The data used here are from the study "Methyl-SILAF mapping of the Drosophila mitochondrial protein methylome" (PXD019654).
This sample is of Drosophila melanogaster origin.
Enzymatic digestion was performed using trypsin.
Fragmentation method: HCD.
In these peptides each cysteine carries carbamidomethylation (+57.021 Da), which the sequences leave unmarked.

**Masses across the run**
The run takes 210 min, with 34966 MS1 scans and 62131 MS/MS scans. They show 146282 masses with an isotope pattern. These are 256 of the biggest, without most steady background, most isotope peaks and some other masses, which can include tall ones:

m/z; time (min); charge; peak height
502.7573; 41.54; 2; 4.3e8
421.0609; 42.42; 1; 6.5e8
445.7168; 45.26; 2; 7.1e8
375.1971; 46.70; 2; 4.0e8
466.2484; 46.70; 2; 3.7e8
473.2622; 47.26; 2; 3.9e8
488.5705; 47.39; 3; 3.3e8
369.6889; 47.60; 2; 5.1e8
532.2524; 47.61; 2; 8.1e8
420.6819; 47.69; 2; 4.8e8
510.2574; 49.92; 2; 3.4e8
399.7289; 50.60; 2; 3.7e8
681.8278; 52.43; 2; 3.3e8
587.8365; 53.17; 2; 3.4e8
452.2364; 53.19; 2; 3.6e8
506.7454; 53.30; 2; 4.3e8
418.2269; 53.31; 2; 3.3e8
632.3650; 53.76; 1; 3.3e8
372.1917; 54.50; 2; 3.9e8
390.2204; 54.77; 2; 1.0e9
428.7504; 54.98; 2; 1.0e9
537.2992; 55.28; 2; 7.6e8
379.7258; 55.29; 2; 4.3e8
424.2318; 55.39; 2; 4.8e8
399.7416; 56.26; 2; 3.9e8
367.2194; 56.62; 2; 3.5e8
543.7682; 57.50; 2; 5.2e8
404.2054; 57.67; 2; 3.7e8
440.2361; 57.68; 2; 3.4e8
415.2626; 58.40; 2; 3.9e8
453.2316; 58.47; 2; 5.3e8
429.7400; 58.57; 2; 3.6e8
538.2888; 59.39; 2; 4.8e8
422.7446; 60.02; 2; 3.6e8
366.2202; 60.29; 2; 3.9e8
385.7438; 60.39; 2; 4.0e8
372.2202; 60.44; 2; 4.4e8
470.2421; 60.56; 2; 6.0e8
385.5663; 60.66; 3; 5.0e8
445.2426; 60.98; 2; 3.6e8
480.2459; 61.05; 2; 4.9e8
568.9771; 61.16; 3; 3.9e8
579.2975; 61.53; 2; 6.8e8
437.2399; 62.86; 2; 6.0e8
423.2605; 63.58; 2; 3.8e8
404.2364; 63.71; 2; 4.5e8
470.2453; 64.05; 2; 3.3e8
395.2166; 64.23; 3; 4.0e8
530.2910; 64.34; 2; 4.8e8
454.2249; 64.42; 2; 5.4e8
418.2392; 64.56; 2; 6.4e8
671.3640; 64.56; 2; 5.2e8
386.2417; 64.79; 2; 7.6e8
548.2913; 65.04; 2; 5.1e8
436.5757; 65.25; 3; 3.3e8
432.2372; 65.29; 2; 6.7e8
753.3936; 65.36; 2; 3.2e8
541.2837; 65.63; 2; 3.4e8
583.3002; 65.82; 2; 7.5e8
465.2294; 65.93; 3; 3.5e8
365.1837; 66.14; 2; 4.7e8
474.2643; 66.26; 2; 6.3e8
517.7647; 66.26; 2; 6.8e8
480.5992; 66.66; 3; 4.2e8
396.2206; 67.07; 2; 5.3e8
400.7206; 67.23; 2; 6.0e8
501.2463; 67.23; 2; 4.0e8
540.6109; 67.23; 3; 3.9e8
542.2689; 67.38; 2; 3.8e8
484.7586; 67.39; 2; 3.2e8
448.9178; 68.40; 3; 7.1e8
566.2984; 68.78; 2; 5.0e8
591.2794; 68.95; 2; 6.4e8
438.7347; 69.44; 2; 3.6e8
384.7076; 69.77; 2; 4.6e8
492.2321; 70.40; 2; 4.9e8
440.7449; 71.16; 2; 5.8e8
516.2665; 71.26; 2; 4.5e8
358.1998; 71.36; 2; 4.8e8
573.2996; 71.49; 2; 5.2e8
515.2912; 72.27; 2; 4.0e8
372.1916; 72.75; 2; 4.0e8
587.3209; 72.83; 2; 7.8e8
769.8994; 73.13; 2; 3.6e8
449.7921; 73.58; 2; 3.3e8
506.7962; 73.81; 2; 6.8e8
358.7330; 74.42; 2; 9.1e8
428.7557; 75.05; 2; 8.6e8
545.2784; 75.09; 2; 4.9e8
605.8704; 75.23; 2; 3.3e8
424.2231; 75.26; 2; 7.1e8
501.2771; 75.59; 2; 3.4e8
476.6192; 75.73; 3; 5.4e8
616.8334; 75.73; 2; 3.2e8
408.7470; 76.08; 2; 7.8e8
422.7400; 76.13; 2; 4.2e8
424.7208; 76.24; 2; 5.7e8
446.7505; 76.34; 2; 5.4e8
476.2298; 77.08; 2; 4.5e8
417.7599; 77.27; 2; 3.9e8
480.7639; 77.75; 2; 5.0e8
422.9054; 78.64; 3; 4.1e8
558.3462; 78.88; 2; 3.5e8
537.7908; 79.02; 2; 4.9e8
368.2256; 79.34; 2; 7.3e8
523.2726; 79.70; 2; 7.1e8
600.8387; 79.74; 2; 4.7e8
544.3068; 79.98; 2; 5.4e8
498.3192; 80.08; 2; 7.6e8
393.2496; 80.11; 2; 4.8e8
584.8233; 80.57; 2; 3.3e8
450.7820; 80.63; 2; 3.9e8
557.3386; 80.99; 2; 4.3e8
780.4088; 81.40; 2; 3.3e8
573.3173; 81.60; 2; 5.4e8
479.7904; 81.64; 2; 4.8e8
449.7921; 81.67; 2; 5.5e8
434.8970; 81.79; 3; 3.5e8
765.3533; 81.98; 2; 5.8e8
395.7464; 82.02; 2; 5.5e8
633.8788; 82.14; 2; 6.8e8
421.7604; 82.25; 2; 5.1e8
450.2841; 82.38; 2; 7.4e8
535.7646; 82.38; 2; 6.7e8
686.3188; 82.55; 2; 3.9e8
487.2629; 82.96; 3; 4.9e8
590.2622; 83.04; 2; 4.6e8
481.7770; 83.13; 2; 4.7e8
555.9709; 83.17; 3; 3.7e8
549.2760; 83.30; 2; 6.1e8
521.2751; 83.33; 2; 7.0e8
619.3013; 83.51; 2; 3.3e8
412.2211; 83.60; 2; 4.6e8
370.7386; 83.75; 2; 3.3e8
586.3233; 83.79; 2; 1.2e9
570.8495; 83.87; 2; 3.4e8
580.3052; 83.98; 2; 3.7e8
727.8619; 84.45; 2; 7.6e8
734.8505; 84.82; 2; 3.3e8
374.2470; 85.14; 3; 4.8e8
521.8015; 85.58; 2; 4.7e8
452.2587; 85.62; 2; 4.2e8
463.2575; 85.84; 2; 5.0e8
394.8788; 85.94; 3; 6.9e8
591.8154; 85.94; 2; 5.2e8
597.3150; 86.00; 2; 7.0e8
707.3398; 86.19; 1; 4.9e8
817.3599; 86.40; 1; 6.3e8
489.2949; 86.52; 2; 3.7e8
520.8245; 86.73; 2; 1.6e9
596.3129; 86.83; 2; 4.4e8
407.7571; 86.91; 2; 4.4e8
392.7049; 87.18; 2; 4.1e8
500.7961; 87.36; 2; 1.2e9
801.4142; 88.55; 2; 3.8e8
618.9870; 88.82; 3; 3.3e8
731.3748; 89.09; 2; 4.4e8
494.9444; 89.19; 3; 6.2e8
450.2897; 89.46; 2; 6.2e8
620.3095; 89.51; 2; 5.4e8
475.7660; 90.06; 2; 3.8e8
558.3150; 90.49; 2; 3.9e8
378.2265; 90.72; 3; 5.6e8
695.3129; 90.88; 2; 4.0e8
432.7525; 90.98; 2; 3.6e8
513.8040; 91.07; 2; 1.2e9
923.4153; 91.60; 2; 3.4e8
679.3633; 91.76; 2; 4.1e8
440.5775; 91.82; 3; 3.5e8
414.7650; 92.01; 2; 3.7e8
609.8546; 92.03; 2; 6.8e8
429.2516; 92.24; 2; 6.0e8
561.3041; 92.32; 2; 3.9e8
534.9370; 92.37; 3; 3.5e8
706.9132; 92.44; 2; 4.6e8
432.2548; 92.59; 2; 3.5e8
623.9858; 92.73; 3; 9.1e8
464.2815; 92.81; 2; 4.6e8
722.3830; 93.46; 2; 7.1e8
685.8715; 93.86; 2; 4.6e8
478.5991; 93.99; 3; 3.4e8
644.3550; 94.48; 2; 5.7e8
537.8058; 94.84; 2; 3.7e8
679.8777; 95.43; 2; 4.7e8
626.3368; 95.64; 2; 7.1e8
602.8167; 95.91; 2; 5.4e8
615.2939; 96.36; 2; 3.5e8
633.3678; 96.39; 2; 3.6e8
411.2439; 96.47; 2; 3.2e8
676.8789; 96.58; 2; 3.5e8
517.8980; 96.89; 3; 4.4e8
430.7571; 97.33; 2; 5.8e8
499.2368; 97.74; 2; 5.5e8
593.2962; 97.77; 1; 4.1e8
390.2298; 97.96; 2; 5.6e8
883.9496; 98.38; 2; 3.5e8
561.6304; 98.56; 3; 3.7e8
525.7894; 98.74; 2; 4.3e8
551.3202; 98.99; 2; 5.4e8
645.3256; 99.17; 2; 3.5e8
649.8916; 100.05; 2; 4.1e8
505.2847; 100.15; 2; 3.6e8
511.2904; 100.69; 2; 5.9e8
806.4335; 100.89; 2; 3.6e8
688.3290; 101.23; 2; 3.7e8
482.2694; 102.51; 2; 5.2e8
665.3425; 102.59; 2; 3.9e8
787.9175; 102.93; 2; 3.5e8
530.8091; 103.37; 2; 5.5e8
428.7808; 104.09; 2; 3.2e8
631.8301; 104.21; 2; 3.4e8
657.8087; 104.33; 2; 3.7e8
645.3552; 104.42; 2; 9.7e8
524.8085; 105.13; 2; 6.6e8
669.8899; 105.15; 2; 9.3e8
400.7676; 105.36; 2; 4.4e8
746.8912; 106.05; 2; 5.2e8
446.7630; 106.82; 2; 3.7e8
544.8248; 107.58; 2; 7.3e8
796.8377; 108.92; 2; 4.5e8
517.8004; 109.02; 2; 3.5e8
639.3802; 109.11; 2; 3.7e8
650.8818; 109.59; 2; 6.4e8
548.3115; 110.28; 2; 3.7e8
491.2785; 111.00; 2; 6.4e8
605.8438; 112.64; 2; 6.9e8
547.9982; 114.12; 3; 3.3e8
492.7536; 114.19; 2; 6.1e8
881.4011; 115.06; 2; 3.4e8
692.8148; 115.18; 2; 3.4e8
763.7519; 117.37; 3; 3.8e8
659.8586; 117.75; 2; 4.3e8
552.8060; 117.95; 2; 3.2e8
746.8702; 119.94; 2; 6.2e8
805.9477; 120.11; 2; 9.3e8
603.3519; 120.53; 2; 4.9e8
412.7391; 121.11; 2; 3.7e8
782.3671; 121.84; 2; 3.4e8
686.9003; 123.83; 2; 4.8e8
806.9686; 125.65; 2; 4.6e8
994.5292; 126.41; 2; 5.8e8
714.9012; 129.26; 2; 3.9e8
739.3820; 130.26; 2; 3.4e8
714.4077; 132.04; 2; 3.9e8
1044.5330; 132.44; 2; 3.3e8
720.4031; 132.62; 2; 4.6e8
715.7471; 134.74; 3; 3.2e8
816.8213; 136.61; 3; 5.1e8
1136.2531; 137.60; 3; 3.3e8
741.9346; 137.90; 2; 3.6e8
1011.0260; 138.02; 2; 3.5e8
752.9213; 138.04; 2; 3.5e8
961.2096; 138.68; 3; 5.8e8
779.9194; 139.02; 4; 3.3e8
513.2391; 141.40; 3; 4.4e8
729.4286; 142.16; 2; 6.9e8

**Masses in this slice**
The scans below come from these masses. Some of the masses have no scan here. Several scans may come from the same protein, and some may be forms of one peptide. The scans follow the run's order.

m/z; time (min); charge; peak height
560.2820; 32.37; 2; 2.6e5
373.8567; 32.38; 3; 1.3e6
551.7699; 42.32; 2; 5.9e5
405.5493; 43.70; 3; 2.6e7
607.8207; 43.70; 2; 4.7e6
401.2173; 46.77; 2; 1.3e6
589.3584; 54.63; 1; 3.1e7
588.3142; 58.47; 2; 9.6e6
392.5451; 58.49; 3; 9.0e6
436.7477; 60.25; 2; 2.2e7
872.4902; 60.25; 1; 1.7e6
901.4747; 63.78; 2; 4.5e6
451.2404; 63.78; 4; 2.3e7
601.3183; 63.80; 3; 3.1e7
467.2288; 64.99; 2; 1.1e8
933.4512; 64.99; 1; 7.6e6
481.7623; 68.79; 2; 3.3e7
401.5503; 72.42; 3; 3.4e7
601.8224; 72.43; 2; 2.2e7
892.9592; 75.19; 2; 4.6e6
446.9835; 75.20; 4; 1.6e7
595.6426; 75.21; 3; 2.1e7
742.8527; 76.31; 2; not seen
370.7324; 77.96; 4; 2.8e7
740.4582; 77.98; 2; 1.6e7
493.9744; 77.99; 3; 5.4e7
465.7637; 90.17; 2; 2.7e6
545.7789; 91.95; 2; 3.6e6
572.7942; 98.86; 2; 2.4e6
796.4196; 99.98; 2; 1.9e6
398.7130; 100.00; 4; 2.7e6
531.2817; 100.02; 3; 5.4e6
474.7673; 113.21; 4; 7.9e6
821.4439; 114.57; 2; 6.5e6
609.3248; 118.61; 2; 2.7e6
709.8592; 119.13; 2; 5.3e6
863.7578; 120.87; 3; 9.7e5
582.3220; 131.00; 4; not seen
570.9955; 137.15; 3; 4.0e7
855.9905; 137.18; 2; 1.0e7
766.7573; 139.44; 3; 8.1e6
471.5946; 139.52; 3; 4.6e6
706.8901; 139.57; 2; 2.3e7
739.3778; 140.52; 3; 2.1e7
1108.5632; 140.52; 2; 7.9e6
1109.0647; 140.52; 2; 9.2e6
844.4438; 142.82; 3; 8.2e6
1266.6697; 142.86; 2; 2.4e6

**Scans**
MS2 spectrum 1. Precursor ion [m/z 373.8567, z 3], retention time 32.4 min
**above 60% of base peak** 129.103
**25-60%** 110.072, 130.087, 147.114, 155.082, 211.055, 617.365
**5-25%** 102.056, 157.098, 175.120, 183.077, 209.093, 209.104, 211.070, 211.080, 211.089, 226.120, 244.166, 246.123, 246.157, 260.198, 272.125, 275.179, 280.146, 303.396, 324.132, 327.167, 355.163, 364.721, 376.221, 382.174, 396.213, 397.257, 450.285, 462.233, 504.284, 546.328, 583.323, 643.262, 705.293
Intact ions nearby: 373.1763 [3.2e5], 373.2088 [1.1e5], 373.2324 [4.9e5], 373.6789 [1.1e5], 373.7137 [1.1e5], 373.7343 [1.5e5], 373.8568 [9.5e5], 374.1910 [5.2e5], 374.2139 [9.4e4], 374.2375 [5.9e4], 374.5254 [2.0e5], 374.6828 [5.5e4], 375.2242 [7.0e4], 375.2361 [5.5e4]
Top candidate: QAEAHADHIK
How sure: confident, 99%
Alternative assignments: -
Peak identities: 102.056 imm. E; 110.072 imm. H; 129.103 y1-H2O; 130.087 y1-NH3; 147.114 y1; 183.077 b2-NH3; 260.198 y2; 272.125 internal AEA; 324.132 internal HAD; 382.174 b4-H2O; 396.213 y7++; 397.257 y3; 583.323 y5; 705.293 b7-H2O

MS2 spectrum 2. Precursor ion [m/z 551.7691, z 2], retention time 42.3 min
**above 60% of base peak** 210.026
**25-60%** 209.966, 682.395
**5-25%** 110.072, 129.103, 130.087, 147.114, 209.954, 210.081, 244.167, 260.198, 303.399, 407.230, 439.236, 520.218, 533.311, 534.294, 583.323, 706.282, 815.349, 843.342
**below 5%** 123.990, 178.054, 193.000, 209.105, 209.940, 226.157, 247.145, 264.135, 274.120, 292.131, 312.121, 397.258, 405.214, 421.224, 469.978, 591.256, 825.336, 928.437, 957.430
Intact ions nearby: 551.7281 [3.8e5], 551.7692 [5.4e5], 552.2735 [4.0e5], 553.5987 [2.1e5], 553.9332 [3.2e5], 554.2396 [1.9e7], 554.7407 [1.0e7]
Compared with scan 1, the neutral mass is about 17.02 Da lighter. Recurring here: that scan's y1, y2, y3 and y5.
Top candidate: (pyro)-QAEAHADHIK
How sure: confident, 99%
Alternative assignments: -
Peak identities: 110.072 imm. H; 129.103 y1-H2O; 130.087 y1-NH3; 147.114 y1; 260.198 y2; 312.121 b3; 397.258 y3; 520.218 b5; 583.323 y5; 591.256 b6; 706.282 b7; 815.349 a8; 825.336 b8-H2O; 843.342 b8

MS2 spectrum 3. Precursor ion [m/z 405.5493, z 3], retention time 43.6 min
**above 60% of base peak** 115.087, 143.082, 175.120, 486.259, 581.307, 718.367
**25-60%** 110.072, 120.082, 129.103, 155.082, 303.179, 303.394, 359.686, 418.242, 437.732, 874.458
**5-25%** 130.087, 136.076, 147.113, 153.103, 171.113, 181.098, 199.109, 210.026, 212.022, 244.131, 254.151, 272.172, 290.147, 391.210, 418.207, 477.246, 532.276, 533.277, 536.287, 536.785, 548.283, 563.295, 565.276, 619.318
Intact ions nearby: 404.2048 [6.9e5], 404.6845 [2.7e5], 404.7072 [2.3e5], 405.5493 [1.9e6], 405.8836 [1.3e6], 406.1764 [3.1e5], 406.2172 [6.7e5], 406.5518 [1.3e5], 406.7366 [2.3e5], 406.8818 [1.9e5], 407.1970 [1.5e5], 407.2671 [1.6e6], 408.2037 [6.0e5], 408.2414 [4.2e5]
Top candidate: AATPGVHYKDR
How sure: confident, 99%
Alternative assignments: -
Peak identities: 110.072 imm. H; 115.087 a2; 136.076 imm. Y; 143.082 b2; 155.082 internal PG; 171.113 internal TP-CO; 175.120 y1; 181.098 internal TP-H2O; 199.109 internal TP; 244.131 b3; 254.151 internal PGV; 290.147 y2; 359.686 y5++; 391.210 internal PGVH; 418.242 y3; 437.732 y7++; 486.259 y8++; 536.785 y9++; 563.295 y4-H2O; 581.307 y4; 718.367 y5; 874.458 y7

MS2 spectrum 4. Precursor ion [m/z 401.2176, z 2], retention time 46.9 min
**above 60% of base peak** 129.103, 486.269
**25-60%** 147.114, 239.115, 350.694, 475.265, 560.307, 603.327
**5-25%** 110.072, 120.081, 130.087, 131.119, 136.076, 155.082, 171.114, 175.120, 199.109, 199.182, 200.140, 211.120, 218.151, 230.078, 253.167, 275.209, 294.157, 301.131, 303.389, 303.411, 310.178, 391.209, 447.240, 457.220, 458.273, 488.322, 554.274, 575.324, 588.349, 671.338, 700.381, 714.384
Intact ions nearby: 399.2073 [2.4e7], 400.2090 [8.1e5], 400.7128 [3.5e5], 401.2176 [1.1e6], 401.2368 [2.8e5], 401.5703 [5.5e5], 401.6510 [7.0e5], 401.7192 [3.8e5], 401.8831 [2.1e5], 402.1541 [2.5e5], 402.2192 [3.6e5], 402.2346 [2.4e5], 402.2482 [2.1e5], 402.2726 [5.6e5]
Top candidate: TPGVHYK
How sure: confident, 98%
Alternative assignments: -
Peak identities: 110.072 imm. H; 129.103 y1-H2O; 130.087 y1-NH3; 136.076 imm. Y; 147.114 y1; 171.114 a2; 199.109 b2; 294.157 internal GVH; 310.178 y2; 350.694 y6++; 391.209 internal PGVH; 447.240 y3; 457.220 internal GVHY; 554.274 internal PGVHY; 603.327 y5; 700.381 y6

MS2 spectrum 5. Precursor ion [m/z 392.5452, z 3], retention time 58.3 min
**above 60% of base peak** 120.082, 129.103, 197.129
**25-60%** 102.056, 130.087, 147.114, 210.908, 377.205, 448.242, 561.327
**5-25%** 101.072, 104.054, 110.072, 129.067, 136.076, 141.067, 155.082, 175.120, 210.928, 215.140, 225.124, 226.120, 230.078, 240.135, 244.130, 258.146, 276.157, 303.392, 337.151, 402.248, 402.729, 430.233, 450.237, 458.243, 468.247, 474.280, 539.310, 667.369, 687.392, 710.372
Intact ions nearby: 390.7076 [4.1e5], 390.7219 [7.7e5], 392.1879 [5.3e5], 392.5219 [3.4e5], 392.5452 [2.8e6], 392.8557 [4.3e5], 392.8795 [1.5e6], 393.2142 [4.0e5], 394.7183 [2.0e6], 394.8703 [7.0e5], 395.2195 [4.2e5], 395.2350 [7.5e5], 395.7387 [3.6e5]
Top candidate: ELEDKLATEK
How sure: confident, 99%
Alternative assignments: -
Peak identities: 102.056 a1; 129.103 y1-H2O; 130.087 y1-NH3; 147.114 y1; 215.140 a2; 225.124 b2-H2O; 258.146 y2-H2O; 276.157 y2; 377.205 y3; 402.729 y7++; 430.233 y4-H2O; 448.242 y4; 458.243 y8-H2O++; 561.327 y5; 710.372 b6-H2O

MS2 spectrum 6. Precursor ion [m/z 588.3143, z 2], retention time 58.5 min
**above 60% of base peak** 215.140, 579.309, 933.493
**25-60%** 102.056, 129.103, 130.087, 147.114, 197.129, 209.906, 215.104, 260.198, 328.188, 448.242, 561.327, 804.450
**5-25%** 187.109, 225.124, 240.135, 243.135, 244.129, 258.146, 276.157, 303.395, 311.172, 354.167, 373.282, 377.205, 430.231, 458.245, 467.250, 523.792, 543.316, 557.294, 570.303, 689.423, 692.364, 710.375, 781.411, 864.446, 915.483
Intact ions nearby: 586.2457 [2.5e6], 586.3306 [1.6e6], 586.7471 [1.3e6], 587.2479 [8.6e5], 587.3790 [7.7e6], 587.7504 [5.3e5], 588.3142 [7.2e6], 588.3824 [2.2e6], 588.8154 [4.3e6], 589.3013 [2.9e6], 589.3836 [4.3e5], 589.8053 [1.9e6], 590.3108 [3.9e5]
The same neutral mass as scan 5, at another charge and at about the same time. The peaks in common include scan 5's y1, y2, y3, y4 and y5.
Top candidate: ELEDKLATEK
How sure: confident, 99%
Alternative assignments: -
Peak identities: 102.056 a1; 129.103 y1-H2O; 130.087 y1-NH3; 147.114 y1; 215.140 a2; 225.124 b2-H2O; 243.135 b2; 244.129 internal DK; 258.146 y2-H2O; 276.157 y2; 354.167 b3-H2O; 377.205 y3; 430.231 y4-H2O; 448.242 y4; 458.245 y8-H2O++; 467.250 y8++; 523.792 y9++; 543.316 y5-H2O; 561.327 y5; 579.309 parent-H2O++; 689.423 y6; 710.375 b6-H2O; 781.411 b7-H2O; 804.450 y7; 915.483 y8-H2O; 933.493 y8

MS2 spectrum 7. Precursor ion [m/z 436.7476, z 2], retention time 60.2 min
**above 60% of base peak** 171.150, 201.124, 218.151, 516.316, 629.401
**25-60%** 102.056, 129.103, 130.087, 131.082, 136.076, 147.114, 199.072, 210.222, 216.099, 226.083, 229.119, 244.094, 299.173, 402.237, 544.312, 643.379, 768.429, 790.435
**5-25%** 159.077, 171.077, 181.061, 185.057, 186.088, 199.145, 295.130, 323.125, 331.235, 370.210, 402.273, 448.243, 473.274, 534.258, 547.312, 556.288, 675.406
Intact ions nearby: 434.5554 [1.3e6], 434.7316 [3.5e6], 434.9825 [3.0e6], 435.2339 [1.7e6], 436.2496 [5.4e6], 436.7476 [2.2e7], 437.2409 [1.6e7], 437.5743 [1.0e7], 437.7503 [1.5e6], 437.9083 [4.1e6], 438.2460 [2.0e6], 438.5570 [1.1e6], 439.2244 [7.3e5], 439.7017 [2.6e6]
Top candidate: NEINAIAK
How sure: confident, 99%
Alternative assignments: -
Peak identities: 102.056 imm. E; 129.103 y1-H2O; 130.087 y1-NH3; 147.114 y1; 186.088 internal NA; 201.124 y2-NH3; 216.099 a2; 218.151 y2; 226.083 b2-H2O; 244.094 b2; 299.173 internal INA; 331.235 y3; 370.210 internal NAIA; 402.273 y4; 516.316 y5; 629.401 y6
Probably mixed in: VVSAYDKVTAEK, charge 3, m/z 437.24; its peaks: 199.145 b2; 448.243 y4; 547.312 y5; 675.406 y6; 790.435 y7

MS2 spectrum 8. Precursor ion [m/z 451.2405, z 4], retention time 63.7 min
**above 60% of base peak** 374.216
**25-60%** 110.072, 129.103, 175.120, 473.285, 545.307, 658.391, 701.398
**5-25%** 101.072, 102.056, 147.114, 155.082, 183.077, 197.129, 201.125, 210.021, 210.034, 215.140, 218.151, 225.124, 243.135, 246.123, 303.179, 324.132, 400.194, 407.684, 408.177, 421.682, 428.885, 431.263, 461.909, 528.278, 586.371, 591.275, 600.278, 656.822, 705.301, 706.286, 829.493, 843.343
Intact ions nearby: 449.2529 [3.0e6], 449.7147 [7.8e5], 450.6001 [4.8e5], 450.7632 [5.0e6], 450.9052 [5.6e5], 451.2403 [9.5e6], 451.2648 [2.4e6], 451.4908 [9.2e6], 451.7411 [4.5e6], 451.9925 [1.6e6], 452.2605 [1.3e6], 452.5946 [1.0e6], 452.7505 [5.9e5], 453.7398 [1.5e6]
Top candidate: QAEAHADHIKDIVAQR
How sure: fairly confident, 90%
Alternative assignments: -
Peak identities: 101.072 a1; 102.056 imm. E; 110.072 imm. H; 175.120 y1; 183.077 b2-NH3; 303.179 y2; 324.132 internal HAD; 374.216 y3; 421.682 b8-H2O++; 473.285 y4; 586.371 y5; 600.278 b11-NH3++; 656.822 b12-NH3++; 701.398 y6; 705.301 b7-H2O; 706.286 b7-NH3; 829.493 y7; 843.343 b8-NH3

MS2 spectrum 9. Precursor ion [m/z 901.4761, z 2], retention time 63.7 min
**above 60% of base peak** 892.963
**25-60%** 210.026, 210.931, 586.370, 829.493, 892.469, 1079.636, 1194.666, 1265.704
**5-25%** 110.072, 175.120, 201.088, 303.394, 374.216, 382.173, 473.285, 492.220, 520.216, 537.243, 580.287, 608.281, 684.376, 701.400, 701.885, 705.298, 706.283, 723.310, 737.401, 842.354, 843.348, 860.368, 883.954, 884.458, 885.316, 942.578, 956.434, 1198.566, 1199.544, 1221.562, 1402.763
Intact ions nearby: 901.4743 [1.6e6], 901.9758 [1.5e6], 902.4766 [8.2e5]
The same neutral mass as scan 8, in a different charge state and at about the same time. Recurring here: scan 8's y1, y3, y4, y5, y6 and y7.
Top candidate: QAEAHADHIKDIVAQR
How sure: confident, 99%
Alternative assignments: -
Peak identities: 110.072 imm. H; 175.120 y1; 201.088 internal AE; 374.216 y3; 382.173 b4-H2O; 473.285 y4; 520.216 b5-NH3; 537.243 b5; 580.287 a6; 586.370 y5; 608.281 b6; 684.376 y6-NH3; 701.400 y6; 701.885 y12++; 705.298 b7-H2O; 706.283 b7-NH3; 723.310 b7; 737.401 y13++; 829.493 y7; 842.354 b8-H2O; 843.348 b8-NH3; 860.368 b8; 892.469 parent-H2O++; 892.963 parent-NH3++; 942.578 y8; 956.434 b9-NH3; 1079.636 y9; 1194.666 y10; 1198.566 b11-H2O; 1199.544 b11-NH3; 1265.704 y11; 1402.763 y12

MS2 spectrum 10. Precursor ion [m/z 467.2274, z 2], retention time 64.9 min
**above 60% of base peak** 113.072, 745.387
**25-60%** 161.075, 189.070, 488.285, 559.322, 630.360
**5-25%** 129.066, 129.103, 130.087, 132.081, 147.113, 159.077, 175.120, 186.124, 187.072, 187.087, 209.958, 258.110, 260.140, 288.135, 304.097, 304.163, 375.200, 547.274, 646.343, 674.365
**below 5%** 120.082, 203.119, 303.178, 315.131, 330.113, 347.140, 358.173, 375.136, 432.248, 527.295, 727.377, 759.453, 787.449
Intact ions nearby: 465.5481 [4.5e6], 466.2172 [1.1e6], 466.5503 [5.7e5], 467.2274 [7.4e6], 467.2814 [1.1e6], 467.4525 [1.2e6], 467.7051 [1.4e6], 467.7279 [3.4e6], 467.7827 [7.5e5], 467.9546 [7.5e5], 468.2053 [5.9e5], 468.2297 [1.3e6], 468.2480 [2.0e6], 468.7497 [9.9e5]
Top candidate: GMDAALAER
How sure: confident, 99%
Alternative assignments: -
Peak identities: 159.077 internal DA-CO; 161.075 a2; 175.120 y1; 187.072 internal DA; 189.070 b2; 258.110 internal DAA; 304.097 b3; 304.163 y2; 347.140 a4; 358.173 y3-NH3; 375.136 b4; 375.200 y3; 488.285 y4; 559.322 y5; 630.360 y6; 727.377 y7-H2O; 745.387 y7

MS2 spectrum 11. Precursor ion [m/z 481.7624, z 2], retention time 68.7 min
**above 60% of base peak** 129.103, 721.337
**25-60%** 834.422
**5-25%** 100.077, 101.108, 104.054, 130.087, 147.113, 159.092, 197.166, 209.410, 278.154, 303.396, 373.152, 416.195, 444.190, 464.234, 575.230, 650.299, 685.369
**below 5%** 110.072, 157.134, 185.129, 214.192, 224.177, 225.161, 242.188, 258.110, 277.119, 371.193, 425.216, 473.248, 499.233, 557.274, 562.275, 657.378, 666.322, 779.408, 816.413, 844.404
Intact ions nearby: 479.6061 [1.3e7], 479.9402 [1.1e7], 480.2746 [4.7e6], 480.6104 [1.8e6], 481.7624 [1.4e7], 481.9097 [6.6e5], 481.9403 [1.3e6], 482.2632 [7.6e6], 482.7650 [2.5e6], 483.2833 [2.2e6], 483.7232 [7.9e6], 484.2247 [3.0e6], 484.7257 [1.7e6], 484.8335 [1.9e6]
Top candidate: KIAGEWMK
How sure: confident, 99%
Alternative assignments: -
Peak identities: 101.108 a1; 104.054 imm. M; 129.103 y1-H2O; 130.087 y1-NH3; 147.113 y1; 157.134 internal IA-CO; 159.092 imm. W; 185.129 internal IA; 214.192 a2; 224.177 b2-H2O; 225.161 b2-NH3; 242.188 b2; 258.110 internal AGE; 278.154 y2; 371.193 internal IAGE; 373.152 internal GEW; 444.190 internal AGEW; 464.234 y3; 473.248 parent-NH3++; 650.299 y5; 657.378 a6; 685.369 b6; 721.337 y6; 816.413 b7; 834.422 y7

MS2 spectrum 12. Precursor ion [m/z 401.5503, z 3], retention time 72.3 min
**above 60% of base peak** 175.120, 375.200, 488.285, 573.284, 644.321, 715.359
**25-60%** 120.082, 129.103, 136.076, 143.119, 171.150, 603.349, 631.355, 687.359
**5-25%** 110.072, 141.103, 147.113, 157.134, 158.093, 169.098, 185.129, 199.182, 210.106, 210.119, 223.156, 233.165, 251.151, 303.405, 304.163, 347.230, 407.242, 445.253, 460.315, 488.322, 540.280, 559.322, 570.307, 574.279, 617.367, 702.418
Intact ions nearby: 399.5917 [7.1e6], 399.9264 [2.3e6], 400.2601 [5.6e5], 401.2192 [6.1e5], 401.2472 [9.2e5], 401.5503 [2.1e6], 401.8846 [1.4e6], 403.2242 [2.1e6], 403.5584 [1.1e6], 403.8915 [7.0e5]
Against scan 10, this peptide measures about 269.19 Da heavier. Shared peaks include that scan's y1, y2, y3, y4 and y5. Shifted by that mass: that scan's b3 to 573.284 (b5 here), b4 to 644.321 (b6 here).
Top candidate: LRGMDAALAER
How sure: confident, 99%
Alternative assignments: -
Peak identities: 157.134 internal AL-CO; 158.093 y1-NH3; 175.120 y1; 185.129 internal AL; 304.163 y2; 375.200 y3; 488.285 y4; 559.322 y5; 573.284 b5; 644.321 b6; 715.359 b7

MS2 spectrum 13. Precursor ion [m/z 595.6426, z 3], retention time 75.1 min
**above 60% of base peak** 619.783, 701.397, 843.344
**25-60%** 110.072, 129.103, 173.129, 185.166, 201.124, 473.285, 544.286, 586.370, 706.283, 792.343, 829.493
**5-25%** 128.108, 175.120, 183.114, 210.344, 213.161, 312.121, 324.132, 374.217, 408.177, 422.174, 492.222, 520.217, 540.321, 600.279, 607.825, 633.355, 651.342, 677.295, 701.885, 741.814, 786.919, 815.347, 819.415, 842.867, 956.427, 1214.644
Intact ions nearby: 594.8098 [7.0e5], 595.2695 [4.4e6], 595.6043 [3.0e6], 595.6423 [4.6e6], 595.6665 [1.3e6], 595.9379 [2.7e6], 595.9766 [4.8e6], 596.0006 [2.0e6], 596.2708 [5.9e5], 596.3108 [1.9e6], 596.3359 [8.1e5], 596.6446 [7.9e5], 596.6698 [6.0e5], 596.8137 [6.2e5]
Relative to scan 8, this peptide measures about 17.03 Da lighter. Recurring here: scan 8's y1, y3, y4, y5, y6 and y7.
Top candidate: (pyro)-QAEAHADHIKDIVAQR
How sure: confident, 99%
Alternative assignments: -
Peak identities: 110.072 imm. H; 175.120 y1; 185.166 internal IV-CO; 213.161 internal IV; 312.121 b3; 324.132 internal HAD; 374.217 y3; 422.174 b8++; 473.285 y4; 492.222 a5; 520.217 b5; 540.321 y9++; 586.370 y5; 600.279 b11++; 633.355 y11++; 701.397 y6; 701.885 y12++; 706.283 b7; 815.347 a8; 829.493 y7; 843.344 b8; 956.427 b9

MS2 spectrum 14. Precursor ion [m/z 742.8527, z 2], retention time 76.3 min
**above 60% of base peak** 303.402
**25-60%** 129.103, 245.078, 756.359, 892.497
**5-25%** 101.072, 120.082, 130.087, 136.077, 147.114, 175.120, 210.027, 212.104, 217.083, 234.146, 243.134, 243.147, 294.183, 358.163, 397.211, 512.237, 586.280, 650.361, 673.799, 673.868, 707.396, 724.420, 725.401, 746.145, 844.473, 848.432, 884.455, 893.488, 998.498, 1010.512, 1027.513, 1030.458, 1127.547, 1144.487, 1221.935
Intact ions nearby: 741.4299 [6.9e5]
Top candidate: DELENKPFDYSK
How sure: confident, 99%
Alternative assignments: -
Peak identities: 120.082 imm. F; 129.103 y1-H2O; 130.087 y1-NH3; 136.077 imm. Y; 147.114 y1; 217.083 a2; 234.146 y2; 245.078 b2; 358.163 b3; 397.211 y3; 512.237 y4; 756.359 y6; 884.455 y7; 998.498 y8; 1127.547 y9

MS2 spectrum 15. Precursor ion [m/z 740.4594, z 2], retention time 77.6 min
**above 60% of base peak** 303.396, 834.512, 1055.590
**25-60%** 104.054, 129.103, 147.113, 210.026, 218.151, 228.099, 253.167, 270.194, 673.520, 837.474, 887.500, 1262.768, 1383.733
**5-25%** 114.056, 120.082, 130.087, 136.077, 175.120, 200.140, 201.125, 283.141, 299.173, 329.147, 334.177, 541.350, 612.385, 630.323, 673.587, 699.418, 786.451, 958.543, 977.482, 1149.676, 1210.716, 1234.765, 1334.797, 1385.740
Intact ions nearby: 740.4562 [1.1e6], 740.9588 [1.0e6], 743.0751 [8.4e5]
Top candidate: LRPLKNEINAIAK
How sure: fairly confident, 90%
Alternative assignments: -
Peak identities: 129.103 y1-H2O; 130.087 y1-NH3; 147.113 y1; 200.140 y2-H2O; 201.125 y2-NH3; 218.151 y2; 253.167 b2-NH3; 270.194 b2; 299.173 internal INA; 1149.676 b10; 1210.716 y11; 1234.765 a11; 1262.768 b11

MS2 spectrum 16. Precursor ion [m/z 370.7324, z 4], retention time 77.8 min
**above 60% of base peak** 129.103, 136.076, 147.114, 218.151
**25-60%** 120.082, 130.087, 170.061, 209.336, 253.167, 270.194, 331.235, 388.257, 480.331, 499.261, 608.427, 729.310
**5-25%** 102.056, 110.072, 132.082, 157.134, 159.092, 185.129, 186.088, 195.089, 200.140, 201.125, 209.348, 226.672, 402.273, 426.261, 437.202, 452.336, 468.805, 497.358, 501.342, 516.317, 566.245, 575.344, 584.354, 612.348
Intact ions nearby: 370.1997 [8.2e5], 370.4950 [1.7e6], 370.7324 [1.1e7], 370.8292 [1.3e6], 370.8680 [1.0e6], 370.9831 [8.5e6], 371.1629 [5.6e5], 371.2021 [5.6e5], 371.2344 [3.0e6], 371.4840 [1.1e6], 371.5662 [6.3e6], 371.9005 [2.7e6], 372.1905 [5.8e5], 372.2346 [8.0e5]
The same neutral mass as scan 15, at another charge and at about the same time. Recurring here: scan 15's b2, y1 and y2.
Top candidate: LRPLKNEINAIAK
How sure: confident, 99%
Alternative assignments: -
Peak identities: 102.056 imm. E; 129.103 y1-H2O; 130.087 y1-NH3; 147.114 y1; 157.134 internal AI-CO; 185.129 internal AI; 186.088 internal NA; 200.140 y2-H2O; 201.125 y2-NH3; 218.151 y2; 253.167 b2-NH3; 270.194 b2; 331.235 y3; 402.273 y4; 426.261 b7++; 452.336 a4; 480.331 b4; 516.317 y5; 575.344 b10++; 608.427 b5

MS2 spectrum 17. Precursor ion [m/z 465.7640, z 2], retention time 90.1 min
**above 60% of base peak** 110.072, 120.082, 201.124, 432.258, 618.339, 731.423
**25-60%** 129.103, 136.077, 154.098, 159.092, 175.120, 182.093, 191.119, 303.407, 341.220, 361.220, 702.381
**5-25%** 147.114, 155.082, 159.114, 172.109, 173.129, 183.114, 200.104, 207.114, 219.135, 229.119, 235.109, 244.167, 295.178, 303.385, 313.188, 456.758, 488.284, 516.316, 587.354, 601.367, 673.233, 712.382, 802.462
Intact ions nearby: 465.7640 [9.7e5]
Top candidate: QALWASVR
How sure: confident, 99%
Alternative assignments: -
Peak identities: 159.092 imm. W; 172.109 a2; 175.120 y1; 182.093 b2-H2O; 200.104 b2; 295.178 b3-H2O; 313.188 b3; 361.220 y3; 432.258 y4; 456.758 parent-H2O++; 618.339 y5; 731.423 y6; 802.462 y7

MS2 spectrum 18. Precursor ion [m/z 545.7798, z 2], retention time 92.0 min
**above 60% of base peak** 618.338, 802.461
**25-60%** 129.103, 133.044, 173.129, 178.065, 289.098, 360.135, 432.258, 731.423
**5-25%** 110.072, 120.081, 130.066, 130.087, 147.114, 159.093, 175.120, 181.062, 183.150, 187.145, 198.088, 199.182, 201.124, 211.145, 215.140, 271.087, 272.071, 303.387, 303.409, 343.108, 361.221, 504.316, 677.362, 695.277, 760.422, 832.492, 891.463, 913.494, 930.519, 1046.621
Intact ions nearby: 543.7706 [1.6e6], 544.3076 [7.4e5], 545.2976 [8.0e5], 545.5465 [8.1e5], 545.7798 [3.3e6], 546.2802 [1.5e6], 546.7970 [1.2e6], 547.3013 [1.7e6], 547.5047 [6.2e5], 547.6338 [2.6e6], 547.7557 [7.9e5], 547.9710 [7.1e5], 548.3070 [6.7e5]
Compared with scan 17, this peptide measures about 160.03 Da heavier. Recurring here: scan 17's y1, y3, y4, y5, y6 and y7. Moved by the same mass: scan 17's b2 to 360.135 (b3 here).
Top candidate: CQALWASVR
How sure: confident, 99%
Alternative assignments: -
Peak identities: 133.044 a1; 159.093 imm. W; 175.120 y1; 271.087 b2-H2O; 272.071 b2-NH3; 289.098 b2; 343.108 b3-NH3; 360.135 b3; 361.221 y3; 432.258 y4; 618.338 y5; 731.423 y6; 802.461 y7; 913.494 y8-NH3; 930.519 y8

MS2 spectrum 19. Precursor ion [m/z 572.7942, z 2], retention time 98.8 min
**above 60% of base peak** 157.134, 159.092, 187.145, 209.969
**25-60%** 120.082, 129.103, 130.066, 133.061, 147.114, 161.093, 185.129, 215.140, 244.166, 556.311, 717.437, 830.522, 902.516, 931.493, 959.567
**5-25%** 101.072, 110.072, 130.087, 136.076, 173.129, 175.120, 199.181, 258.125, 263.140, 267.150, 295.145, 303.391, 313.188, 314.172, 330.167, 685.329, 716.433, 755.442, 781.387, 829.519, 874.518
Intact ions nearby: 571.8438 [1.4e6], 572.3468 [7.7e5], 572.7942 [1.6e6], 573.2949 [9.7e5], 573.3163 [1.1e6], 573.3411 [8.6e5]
Top candidate: TANQAQALWAA
How sure: tentative, 55%
Alternative assignments: other (tentative, 45%)
Peak identities: 101.072 imm. Q; 159.092 imm. W; 161.093 y2; 685.329 b7; 781.387 b8-NH3

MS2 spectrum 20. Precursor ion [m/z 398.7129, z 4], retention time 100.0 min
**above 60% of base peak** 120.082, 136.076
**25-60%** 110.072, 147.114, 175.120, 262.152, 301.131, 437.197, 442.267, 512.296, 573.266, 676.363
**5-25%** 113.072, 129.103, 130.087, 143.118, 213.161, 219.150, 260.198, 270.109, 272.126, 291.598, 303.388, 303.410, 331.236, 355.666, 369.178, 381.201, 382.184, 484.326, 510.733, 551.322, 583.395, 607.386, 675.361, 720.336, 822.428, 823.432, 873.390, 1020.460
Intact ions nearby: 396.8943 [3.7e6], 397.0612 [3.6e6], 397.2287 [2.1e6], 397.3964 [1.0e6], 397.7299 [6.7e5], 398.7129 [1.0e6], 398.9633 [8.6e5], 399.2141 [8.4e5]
Top candidate: YHVDRSDFLQALK
How sure: confident, 99%
Alternative assignments: -
Peak identities: 110.072 imm. H; 120.082 imm. F; 129.103 y1-H2O; 130.087 y1-NH3; 136.076 imm. Y; 147.114 y1; 260.198 y2; 301.131 b2; 331.236 y3; 437.197 b7++; 442.267 y4-NH3; 510.733 b8++; 873.390 b7; 1020.460 b8

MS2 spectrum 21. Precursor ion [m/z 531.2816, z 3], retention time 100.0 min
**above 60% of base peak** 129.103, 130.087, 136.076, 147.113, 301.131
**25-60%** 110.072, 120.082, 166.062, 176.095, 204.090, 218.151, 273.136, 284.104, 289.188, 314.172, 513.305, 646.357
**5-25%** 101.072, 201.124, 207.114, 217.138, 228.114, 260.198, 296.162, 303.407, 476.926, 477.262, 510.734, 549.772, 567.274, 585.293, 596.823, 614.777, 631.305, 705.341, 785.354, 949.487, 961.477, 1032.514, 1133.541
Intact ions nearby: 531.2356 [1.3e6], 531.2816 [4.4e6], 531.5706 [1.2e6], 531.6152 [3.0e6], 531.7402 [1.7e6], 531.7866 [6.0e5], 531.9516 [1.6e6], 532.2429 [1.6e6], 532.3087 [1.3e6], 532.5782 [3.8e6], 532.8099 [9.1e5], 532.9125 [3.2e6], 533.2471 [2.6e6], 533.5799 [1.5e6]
The same neutral mass as scan 20, in a different charge state and at about the same time. Shared peaks include scan 20's b2, b8++, y1 and y2.
Top candidate: YHVDRSDFLQALK
How sure: confident, 99%
Alternative assignments: -
Peak identities: 101.072 imm. Q; 110.072 imm. H; 120.082 imm. F; 129.103 y1-H2O; 130.087 y1-NH3; 136.076 imm. Y; 147.113 y1; 260.198 y2; 273.136 a2; 301.131 b2; 476.926 y12+++; 477.262 y12+++ isotope; 510.734 b8++; 567.274 b9++; 596.823 y10++; 631.305 b10++; 646.357 y11++; 1133.541 b9

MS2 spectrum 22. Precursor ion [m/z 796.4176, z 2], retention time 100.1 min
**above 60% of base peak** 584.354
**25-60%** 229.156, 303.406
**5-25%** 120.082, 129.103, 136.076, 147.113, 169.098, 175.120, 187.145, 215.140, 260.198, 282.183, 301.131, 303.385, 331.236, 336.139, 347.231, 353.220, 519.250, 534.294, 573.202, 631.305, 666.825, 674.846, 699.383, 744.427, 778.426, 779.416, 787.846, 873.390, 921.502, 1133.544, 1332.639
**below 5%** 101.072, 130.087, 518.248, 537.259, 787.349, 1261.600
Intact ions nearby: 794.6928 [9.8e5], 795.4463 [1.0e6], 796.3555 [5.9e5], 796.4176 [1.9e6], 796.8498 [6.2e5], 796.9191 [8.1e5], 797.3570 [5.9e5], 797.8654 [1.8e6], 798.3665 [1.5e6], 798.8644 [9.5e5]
The same neutral mass as scan 20, at another charge and at about the same time. The peaks in common include scan 20's b2, b7, y1, y2 and y3.
Top candidate: YHVDRSDFLQALK
How sure: confident, 98%
Alternative assignments: -
Peak identities: 101.072 imm. Q; 120.082 imm. F; 129.103 y1-H2O; 130.087 y1-NH3; 136.076 imm. Y; 147.113 y1; 260.198 y2; 301.131 b2; 331.236 y3; 631.305 b10++; 666.825 b11++; 873.390 b7; 921.502 y8; 1133.544 b9; 1261.600 b10; 1332.639 b11

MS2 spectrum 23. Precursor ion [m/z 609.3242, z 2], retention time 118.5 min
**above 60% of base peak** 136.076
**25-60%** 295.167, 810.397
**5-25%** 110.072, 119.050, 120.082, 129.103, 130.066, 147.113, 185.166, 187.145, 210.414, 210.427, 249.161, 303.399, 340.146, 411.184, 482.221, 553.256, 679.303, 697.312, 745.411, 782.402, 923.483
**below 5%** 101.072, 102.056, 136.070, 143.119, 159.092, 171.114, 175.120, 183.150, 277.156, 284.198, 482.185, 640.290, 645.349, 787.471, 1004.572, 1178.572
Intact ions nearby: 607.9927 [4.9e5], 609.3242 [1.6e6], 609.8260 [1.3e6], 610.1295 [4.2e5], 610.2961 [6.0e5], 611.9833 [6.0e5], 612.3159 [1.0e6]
Top candidate: MAHAAASGLLYL
How sure: confident, 99%
Alternative assignments: -
Peak identities: 110.072 imm. H; 136.076 imm. Y; 143.119 internal GL-CO; 171.114 internal GL; 277.156 y2-H2O; 284.198 internal GLL; 295.167 y2; 340.146 b3; 411.184 b4; 482.221 b5; 553.256 b6; 640.290 b7; 679.303 b8-H2O; 697.312 b8; 782.402 a9; 810.397 b9; 923.483 b10

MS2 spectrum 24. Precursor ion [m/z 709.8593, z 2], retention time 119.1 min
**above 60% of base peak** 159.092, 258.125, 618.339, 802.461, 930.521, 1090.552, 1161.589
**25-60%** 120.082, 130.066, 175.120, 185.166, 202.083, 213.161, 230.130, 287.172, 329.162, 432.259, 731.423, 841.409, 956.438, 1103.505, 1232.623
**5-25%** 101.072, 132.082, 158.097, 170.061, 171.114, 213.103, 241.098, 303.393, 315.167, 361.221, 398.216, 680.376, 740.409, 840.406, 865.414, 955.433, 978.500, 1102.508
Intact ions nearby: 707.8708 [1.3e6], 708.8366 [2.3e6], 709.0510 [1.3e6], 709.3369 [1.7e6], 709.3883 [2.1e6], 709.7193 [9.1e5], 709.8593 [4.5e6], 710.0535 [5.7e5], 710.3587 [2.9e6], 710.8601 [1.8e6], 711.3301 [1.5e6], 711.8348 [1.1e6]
Compared with scan 18, the neutral mass is about 328.16 Da heavier. Shared peaks include that scan's y1, y3, y4, y5, y6, y7 and y8.
Top candidate: WAACQALWASVR
How sure: confident, 99%
Alternative assignments: -
Peak identities: 101.072 imm. Q; 159.092 imm. W; 175.120 y1; 230.130 a2; 258.125 b2; 329.162 b3; 361.221 y3; 432.259 y4; 618.339 y5; 731.423 y6; 802.461 y7; 930.521 y8; 1090.552 y9; 1161.589 y10; 1232.623 y11

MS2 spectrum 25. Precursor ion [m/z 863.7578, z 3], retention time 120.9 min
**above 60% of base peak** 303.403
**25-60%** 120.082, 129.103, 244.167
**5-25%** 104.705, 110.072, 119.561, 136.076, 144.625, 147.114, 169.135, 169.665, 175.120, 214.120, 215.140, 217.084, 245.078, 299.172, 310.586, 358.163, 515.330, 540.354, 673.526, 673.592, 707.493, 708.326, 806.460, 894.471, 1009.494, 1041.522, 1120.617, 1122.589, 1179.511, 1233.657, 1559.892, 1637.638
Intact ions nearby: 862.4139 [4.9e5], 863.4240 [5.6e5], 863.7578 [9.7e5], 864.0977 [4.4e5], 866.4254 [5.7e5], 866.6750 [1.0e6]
Top candidate: DELENKPFDYSKLDTYDILNR at M+1
How sure: leaning, 65%
Alternative assignments: DELEN(deam)KPFDYSKLDTYDILNR (doubtful, 25%)
Peak identities for the first candidate: 120.082 imm. F; 136.076 imm. Y; 175.120 y1; 217.084 a2; 245.078 b2; 358.163 b3; 515.330 y4; 894.471 y7; 1009.494 y8; 1122.589 y9; 1233.657 y10-NH3

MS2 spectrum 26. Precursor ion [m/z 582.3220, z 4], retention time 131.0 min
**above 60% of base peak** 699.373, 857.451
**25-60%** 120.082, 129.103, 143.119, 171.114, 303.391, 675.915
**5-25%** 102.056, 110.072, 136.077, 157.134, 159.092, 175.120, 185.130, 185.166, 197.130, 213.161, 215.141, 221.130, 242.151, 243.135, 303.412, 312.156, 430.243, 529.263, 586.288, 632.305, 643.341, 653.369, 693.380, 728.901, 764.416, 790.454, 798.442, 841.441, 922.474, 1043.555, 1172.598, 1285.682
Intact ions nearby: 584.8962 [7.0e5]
Top candidate: VAKGDDLVAAVLESVPKEAQER at M+2
How sure: fairly confident, 90%
Alternative assignments: -
Peak identities: 102.056 imm. E; 143.119 a2; 171.114 b2; 175.120 y1; 185.166 internal LV-CO; 197.130 internal VP; 213.161 internal LV; 215.141 internal LE-CO; 242.151 internal VAA; 243.135 internal LE; 586.288 b6; 632.305 y5; 643.341 y11++; 699.373 b7; 798.442 b8; 857.451 y7; 1043.555 y9; 1172.598 y10; 1285.682 y11

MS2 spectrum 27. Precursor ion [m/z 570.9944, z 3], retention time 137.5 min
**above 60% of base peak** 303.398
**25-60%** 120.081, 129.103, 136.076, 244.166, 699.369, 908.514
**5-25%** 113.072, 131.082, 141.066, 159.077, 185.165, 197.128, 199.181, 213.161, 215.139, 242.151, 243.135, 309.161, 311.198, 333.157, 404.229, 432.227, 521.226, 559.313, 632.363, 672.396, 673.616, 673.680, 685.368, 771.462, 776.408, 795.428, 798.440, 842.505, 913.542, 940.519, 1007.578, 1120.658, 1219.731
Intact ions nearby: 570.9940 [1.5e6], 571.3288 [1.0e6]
Top candidate: VAKGDDLVAAVLESVPK
How sure: fairly confident, 90%
Alternative assignments: -
Peak identities: 129.103 y1-H2O; 242.151 internal VAA; 244.166 y2; 559.313 y5; 632.363 b13-H2O++; 672.396 y6; 699.369 b7; 771.462 y7; 798.440 b8; 842.505 y8; 913.542 y9; 940.519 b10

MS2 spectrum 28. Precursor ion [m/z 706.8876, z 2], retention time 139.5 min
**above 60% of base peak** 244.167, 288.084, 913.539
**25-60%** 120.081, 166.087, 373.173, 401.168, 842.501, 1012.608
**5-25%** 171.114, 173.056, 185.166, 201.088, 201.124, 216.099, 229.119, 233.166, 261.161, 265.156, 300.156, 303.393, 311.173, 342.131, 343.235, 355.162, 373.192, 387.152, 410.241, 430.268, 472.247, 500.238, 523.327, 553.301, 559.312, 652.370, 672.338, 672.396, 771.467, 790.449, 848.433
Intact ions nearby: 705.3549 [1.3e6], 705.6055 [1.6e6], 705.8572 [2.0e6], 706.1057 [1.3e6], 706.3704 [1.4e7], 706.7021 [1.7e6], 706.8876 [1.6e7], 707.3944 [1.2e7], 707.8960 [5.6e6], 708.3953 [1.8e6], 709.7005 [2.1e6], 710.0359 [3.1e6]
Compared with scan 27, the neutral mass is about 298.20 Da lighter. Shared peaks include scan 27's y2, y5, y6, y7, y8 and y9. Shifted by that mass: that scan's b7 to 401.168 (b4 here), b8 to 500.238 (b5 here).
Top candidate: GDDLVAAVLESVPK
How sure: confident, 99%
Alternative assignments: -
Peak identities: 171.114 internal VA; 173.056 b2; 201.124 internal DL-CO; 229.119 internal DL; 244.167 y2; 288.084 b3; 343.235 y3; 373.173 a4; 401.168 b4; 430.268 y4; 500.238 b5; 559.312 y5; 672.396 y6; 771.467 y7; 842.501 y8; 913.539 y9; 1012.608 y10

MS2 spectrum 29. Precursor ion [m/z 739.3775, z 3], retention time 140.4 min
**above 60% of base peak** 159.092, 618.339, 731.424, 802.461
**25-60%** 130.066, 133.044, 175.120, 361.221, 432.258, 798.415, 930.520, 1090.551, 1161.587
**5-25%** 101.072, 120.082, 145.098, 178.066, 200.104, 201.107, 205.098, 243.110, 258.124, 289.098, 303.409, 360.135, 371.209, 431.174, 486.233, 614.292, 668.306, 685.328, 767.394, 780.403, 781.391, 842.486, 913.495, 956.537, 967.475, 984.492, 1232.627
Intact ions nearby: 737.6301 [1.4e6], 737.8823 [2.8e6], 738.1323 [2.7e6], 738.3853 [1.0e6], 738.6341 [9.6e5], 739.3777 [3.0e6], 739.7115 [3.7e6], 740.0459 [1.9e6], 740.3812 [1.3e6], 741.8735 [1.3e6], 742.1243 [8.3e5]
Relative to scan 24, the neutral mass is about 797.41 Da heavier. Shared peaks include that scan's y4, y5, y6, y7, y8, y9, y10 and y11.
Top candidate: TANQAQALWAACQALWASVR
How sure: confident, 99%
Alternative assignments: -
Peak identities: 101.072 imm. Q; 133.044 imm. C(cam); 145.098 a2; 159.092 imm. W; 175.120 y1; 200.104 internal QA; 243.110 internal NQ; 258.124 internal WA; 289.098 internal CQ; 360.135 internal ACQ; 361.221 y3; 371.209 internal ALW; 431.174 internal AACQ; 432.258 y4; 486.233 b5; 614.292 b6; 618.339 y5; 668.306 b7-NH3; 685.328 b7; 731.424 y6; 780.403 b8-H2O; 781.391 b8-NH3; 798.415 b8; 802.461 y7; 913.495 y8-NH3; 930.520 y8; 967.475 b9-NH3; 984.492 b9; 1090.551 y9; 1161.587 y10; 1232.627 y11

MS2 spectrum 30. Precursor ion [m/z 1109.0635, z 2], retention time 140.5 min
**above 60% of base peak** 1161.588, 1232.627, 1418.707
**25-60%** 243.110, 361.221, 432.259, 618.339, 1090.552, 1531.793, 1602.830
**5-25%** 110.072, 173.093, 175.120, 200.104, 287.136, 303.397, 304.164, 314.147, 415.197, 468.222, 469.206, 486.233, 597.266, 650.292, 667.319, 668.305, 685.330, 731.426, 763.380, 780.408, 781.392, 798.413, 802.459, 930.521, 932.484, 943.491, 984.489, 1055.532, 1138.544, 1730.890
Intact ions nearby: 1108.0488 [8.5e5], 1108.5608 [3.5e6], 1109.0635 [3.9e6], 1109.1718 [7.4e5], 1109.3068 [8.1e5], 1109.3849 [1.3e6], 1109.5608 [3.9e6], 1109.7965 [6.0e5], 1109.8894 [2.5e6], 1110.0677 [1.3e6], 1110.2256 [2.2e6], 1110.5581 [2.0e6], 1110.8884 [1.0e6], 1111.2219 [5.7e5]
Top candidate: TANQAQALWAACQALWASVR at M+1
How sure: confident, 99%
Alternative assignments: -
Peak identities: 173.093 b2; 175.120 y1; 200.104 internal QA; 243.110 internal NQ; 287.136 b3; 314.147 internal ANQ; 361.221 y3; 415.197 b4; 432.259 y4; 468.222 b5-H2O; 469.206 b5-NH3; 486.233 b5; 597.266 b6-NH3; 618.339 y5; 667.319 b7-H2O; 668.305 b7-NH3; 685.330 b7; 731.426 y6; 780.408 b8-H2O; 781.392 b8-NH3; 798.413 b8; 802.459 y7; 930.521 y8; 984.489 b9; 1055.532 b10; 1090.552 y9; 1161.588 y10; 1232.627 y11; 1418.707 y12; 1531.793 y13; 1602.830 y14; 1730.890 y15

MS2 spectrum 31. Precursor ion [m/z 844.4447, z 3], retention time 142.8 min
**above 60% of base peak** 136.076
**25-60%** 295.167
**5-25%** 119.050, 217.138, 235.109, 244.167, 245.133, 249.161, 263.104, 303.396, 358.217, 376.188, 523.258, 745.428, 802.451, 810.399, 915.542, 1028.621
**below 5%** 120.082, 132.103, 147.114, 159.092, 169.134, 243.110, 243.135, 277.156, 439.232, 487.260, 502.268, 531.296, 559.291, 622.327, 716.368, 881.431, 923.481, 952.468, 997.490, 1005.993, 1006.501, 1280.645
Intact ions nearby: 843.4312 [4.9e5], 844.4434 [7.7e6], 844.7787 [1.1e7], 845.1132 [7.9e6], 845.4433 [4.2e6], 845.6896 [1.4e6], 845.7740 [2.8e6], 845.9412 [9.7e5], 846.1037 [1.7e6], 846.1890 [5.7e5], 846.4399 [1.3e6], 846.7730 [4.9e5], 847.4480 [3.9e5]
Top candidate: LMLETQQAANTLMAHAAASGLLYL
How sure: fairly confident, 90%
Alternative assignments: -
Peak identities: 132.103 y1; 136.076 imm. Y; 217.138 a2; 243.135 internal LE; 245.133 b2; 277.156 y2-H2O; 295.167 y2; 358.217 b3; 487.260 b4; 716.368 b6; 997.490 b20-NH3++; 1005.993 b20++; 1006.501 b20++ isotope

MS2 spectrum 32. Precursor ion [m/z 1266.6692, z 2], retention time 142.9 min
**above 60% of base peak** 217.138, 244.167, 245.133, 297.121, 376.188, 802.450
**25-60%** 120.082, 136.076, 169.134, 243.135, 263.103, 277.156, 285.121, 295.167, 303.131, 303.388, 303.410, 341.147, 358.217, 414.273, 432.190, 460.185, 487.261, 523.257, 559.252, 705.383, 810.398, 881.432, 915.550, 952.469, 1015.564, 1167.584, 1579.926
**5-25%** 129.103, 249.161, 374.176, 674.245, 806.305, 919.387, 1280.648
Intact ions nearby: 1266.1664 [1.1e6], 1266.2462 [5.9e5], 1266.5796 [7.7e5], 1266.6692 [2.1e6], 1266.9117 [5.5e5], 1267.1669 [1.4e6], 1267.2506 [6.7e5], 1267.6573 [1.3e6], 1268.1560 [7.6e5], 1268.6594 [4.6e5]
Top candidate: LMLETQQAANTLMAHAAASGLLYL at M+1
How sure: tentative, 55%
Alternative assignments: other (tentative, 45%)
Peak identities: 136.076 imm. Y; 217.138 a2; 245.133 b2; 277.156 y2-H2O; 295.167 y2; 358.217 b3; 374.176 internal MLE; 487.261 b4; 1015.564 y10

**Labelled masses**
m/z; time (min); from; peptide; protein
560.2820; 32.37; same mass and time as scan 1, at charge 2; QAEAHADHIK; Mitofilin
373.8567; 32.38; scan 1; QAEAHADHIK; Mitofilin
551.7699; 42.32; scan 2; (pyro)-QAEAHADHIK; Mitofilin
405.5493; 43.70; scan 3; AATPGVHYKDR; Mitofilin
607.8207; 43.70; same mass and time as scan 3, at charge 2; AATPGVHYKDR; Mitofilin
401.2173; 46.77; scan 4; TPGVHYK; Mitofilin
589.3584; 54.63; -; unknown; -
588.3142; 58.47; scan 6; ELEDKLATEK; Mitofilin
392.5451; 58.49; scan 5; ELEDKLATEK; Mitofilin
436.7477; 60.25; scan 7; NEINAIAK; Mitofilin
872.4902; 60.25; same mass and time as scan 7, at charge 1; NEINAIAK; Mitofilin
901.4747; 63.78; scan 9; QAEAHADHIKDIVAQR; Mitofilin
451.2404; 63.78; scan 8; QAEAHADHIKDIVAQR; Mitofilin
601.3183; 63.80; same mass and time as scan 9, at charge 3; QAEAHADHIKDIVAQR; Mitofilin
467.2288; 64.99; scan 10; GMDAALAER; Mitofilin
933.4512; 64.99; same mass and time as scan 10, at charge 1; GMDAALAER; Mitofilin
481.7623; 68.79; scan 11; KIAGEWMK; Mitofilin
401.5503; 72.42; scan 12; LRGMDAALAER; Mitofilin
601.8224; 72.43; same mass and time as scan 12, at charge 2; LRGMDAALAER; Mitofilin
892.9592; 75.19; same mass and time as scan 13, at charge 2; (pyro)-QAEAHADHIKDIVAQR; Mitofilin
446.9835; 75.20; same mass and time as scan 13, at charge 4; (pyro)-QAEAHADHIKDIVAQR; Mitofilin
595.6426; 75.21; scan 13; (pyro)-QAEAHADHIKDIVAQR; Mitofilin
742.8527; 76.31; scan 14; DELENKPFDYSK; Mitofilin
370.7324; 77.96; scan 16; LRPLKNEINAIAK; Mitofilin
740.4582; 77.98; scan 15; LRPLKNEINAIAK; Mitofilin
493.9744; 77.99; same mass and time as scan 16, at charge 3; LRPLKNEINAIAK; Mitofilin
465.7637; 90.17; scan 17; QALWASVR; Mitofilin
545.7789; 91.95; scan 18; CQALWASVR; Mitofilin
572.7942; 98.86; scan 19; TANQAQALWAA (uncertain); Mitofilin, if the peptide is right
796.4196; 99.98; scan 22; YHVDRSDFLQALK; Mitofilin
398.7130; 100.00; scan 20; YHVDRSDFLQALK; Mitofilin
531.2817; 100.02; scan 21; YHVDRSDFLQALK; Mitofilin
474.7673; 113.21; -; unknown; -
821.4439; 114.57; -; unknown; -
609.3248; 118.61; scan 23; MAHAAASGLLYL; Mitofilin
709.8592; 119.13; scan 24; WAACQALWASVR; Mitofilin
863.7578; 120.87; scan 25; DELENKPFDYSKLDTYDILNR at M+1 (uncertain); Mitofilin
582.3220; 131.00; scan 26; VAKGDDLVAAVLESVPKEAQER at M+2; Mitofilin
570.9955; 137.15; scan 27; VAKGDDLVAAVLESVPK; Mitofilin
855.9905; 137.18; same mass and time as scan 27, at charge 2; VAKGDDLVAAVLESVPK; Mitofilin
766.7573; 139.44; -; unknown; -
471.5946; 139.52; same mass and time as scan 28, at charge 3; GDDLVAAVLESVPK; Mitofilin
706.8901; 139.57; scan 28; GDDLVAAVLESVPK; Mitofilin
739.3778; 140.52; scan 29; TANQAQALWAACQALWASVR; Mitofilin
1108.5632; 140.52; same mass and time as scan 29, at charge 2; TANQAQALWAACQALWASVR; Mitofilin
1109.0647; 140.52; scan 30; TANQAQALWAACQALWASVR at M+1; Mitofilin
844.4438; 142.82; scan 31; LMLETQQAANTLMAHAAASGLLYL; Mitofilin
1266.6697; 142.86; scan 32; LMLETQQAANTLMAHAAASGLLYL at M+1 (uncertain); Mitofilin, if the peptide is right

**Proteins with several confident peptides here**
- Scans 1, 2, 3, 4, 5, 6, 7, 8, 9, 10, 11, 12, 13, 14, 15, 16, 17, 18, 20, 21, 22, 23, 24, 25, 26, 27, 28, 29, 30 and 31: 22 peptides of MICOS complex subunit Mic60 (Mitofilin, P91928). These scans cover residues 474-489, 500-509, 523-533, 539-604, 659-679, 682-694, 705-712 and 716-739 of its 739 residues. Scans 19 and 32 may belong here too.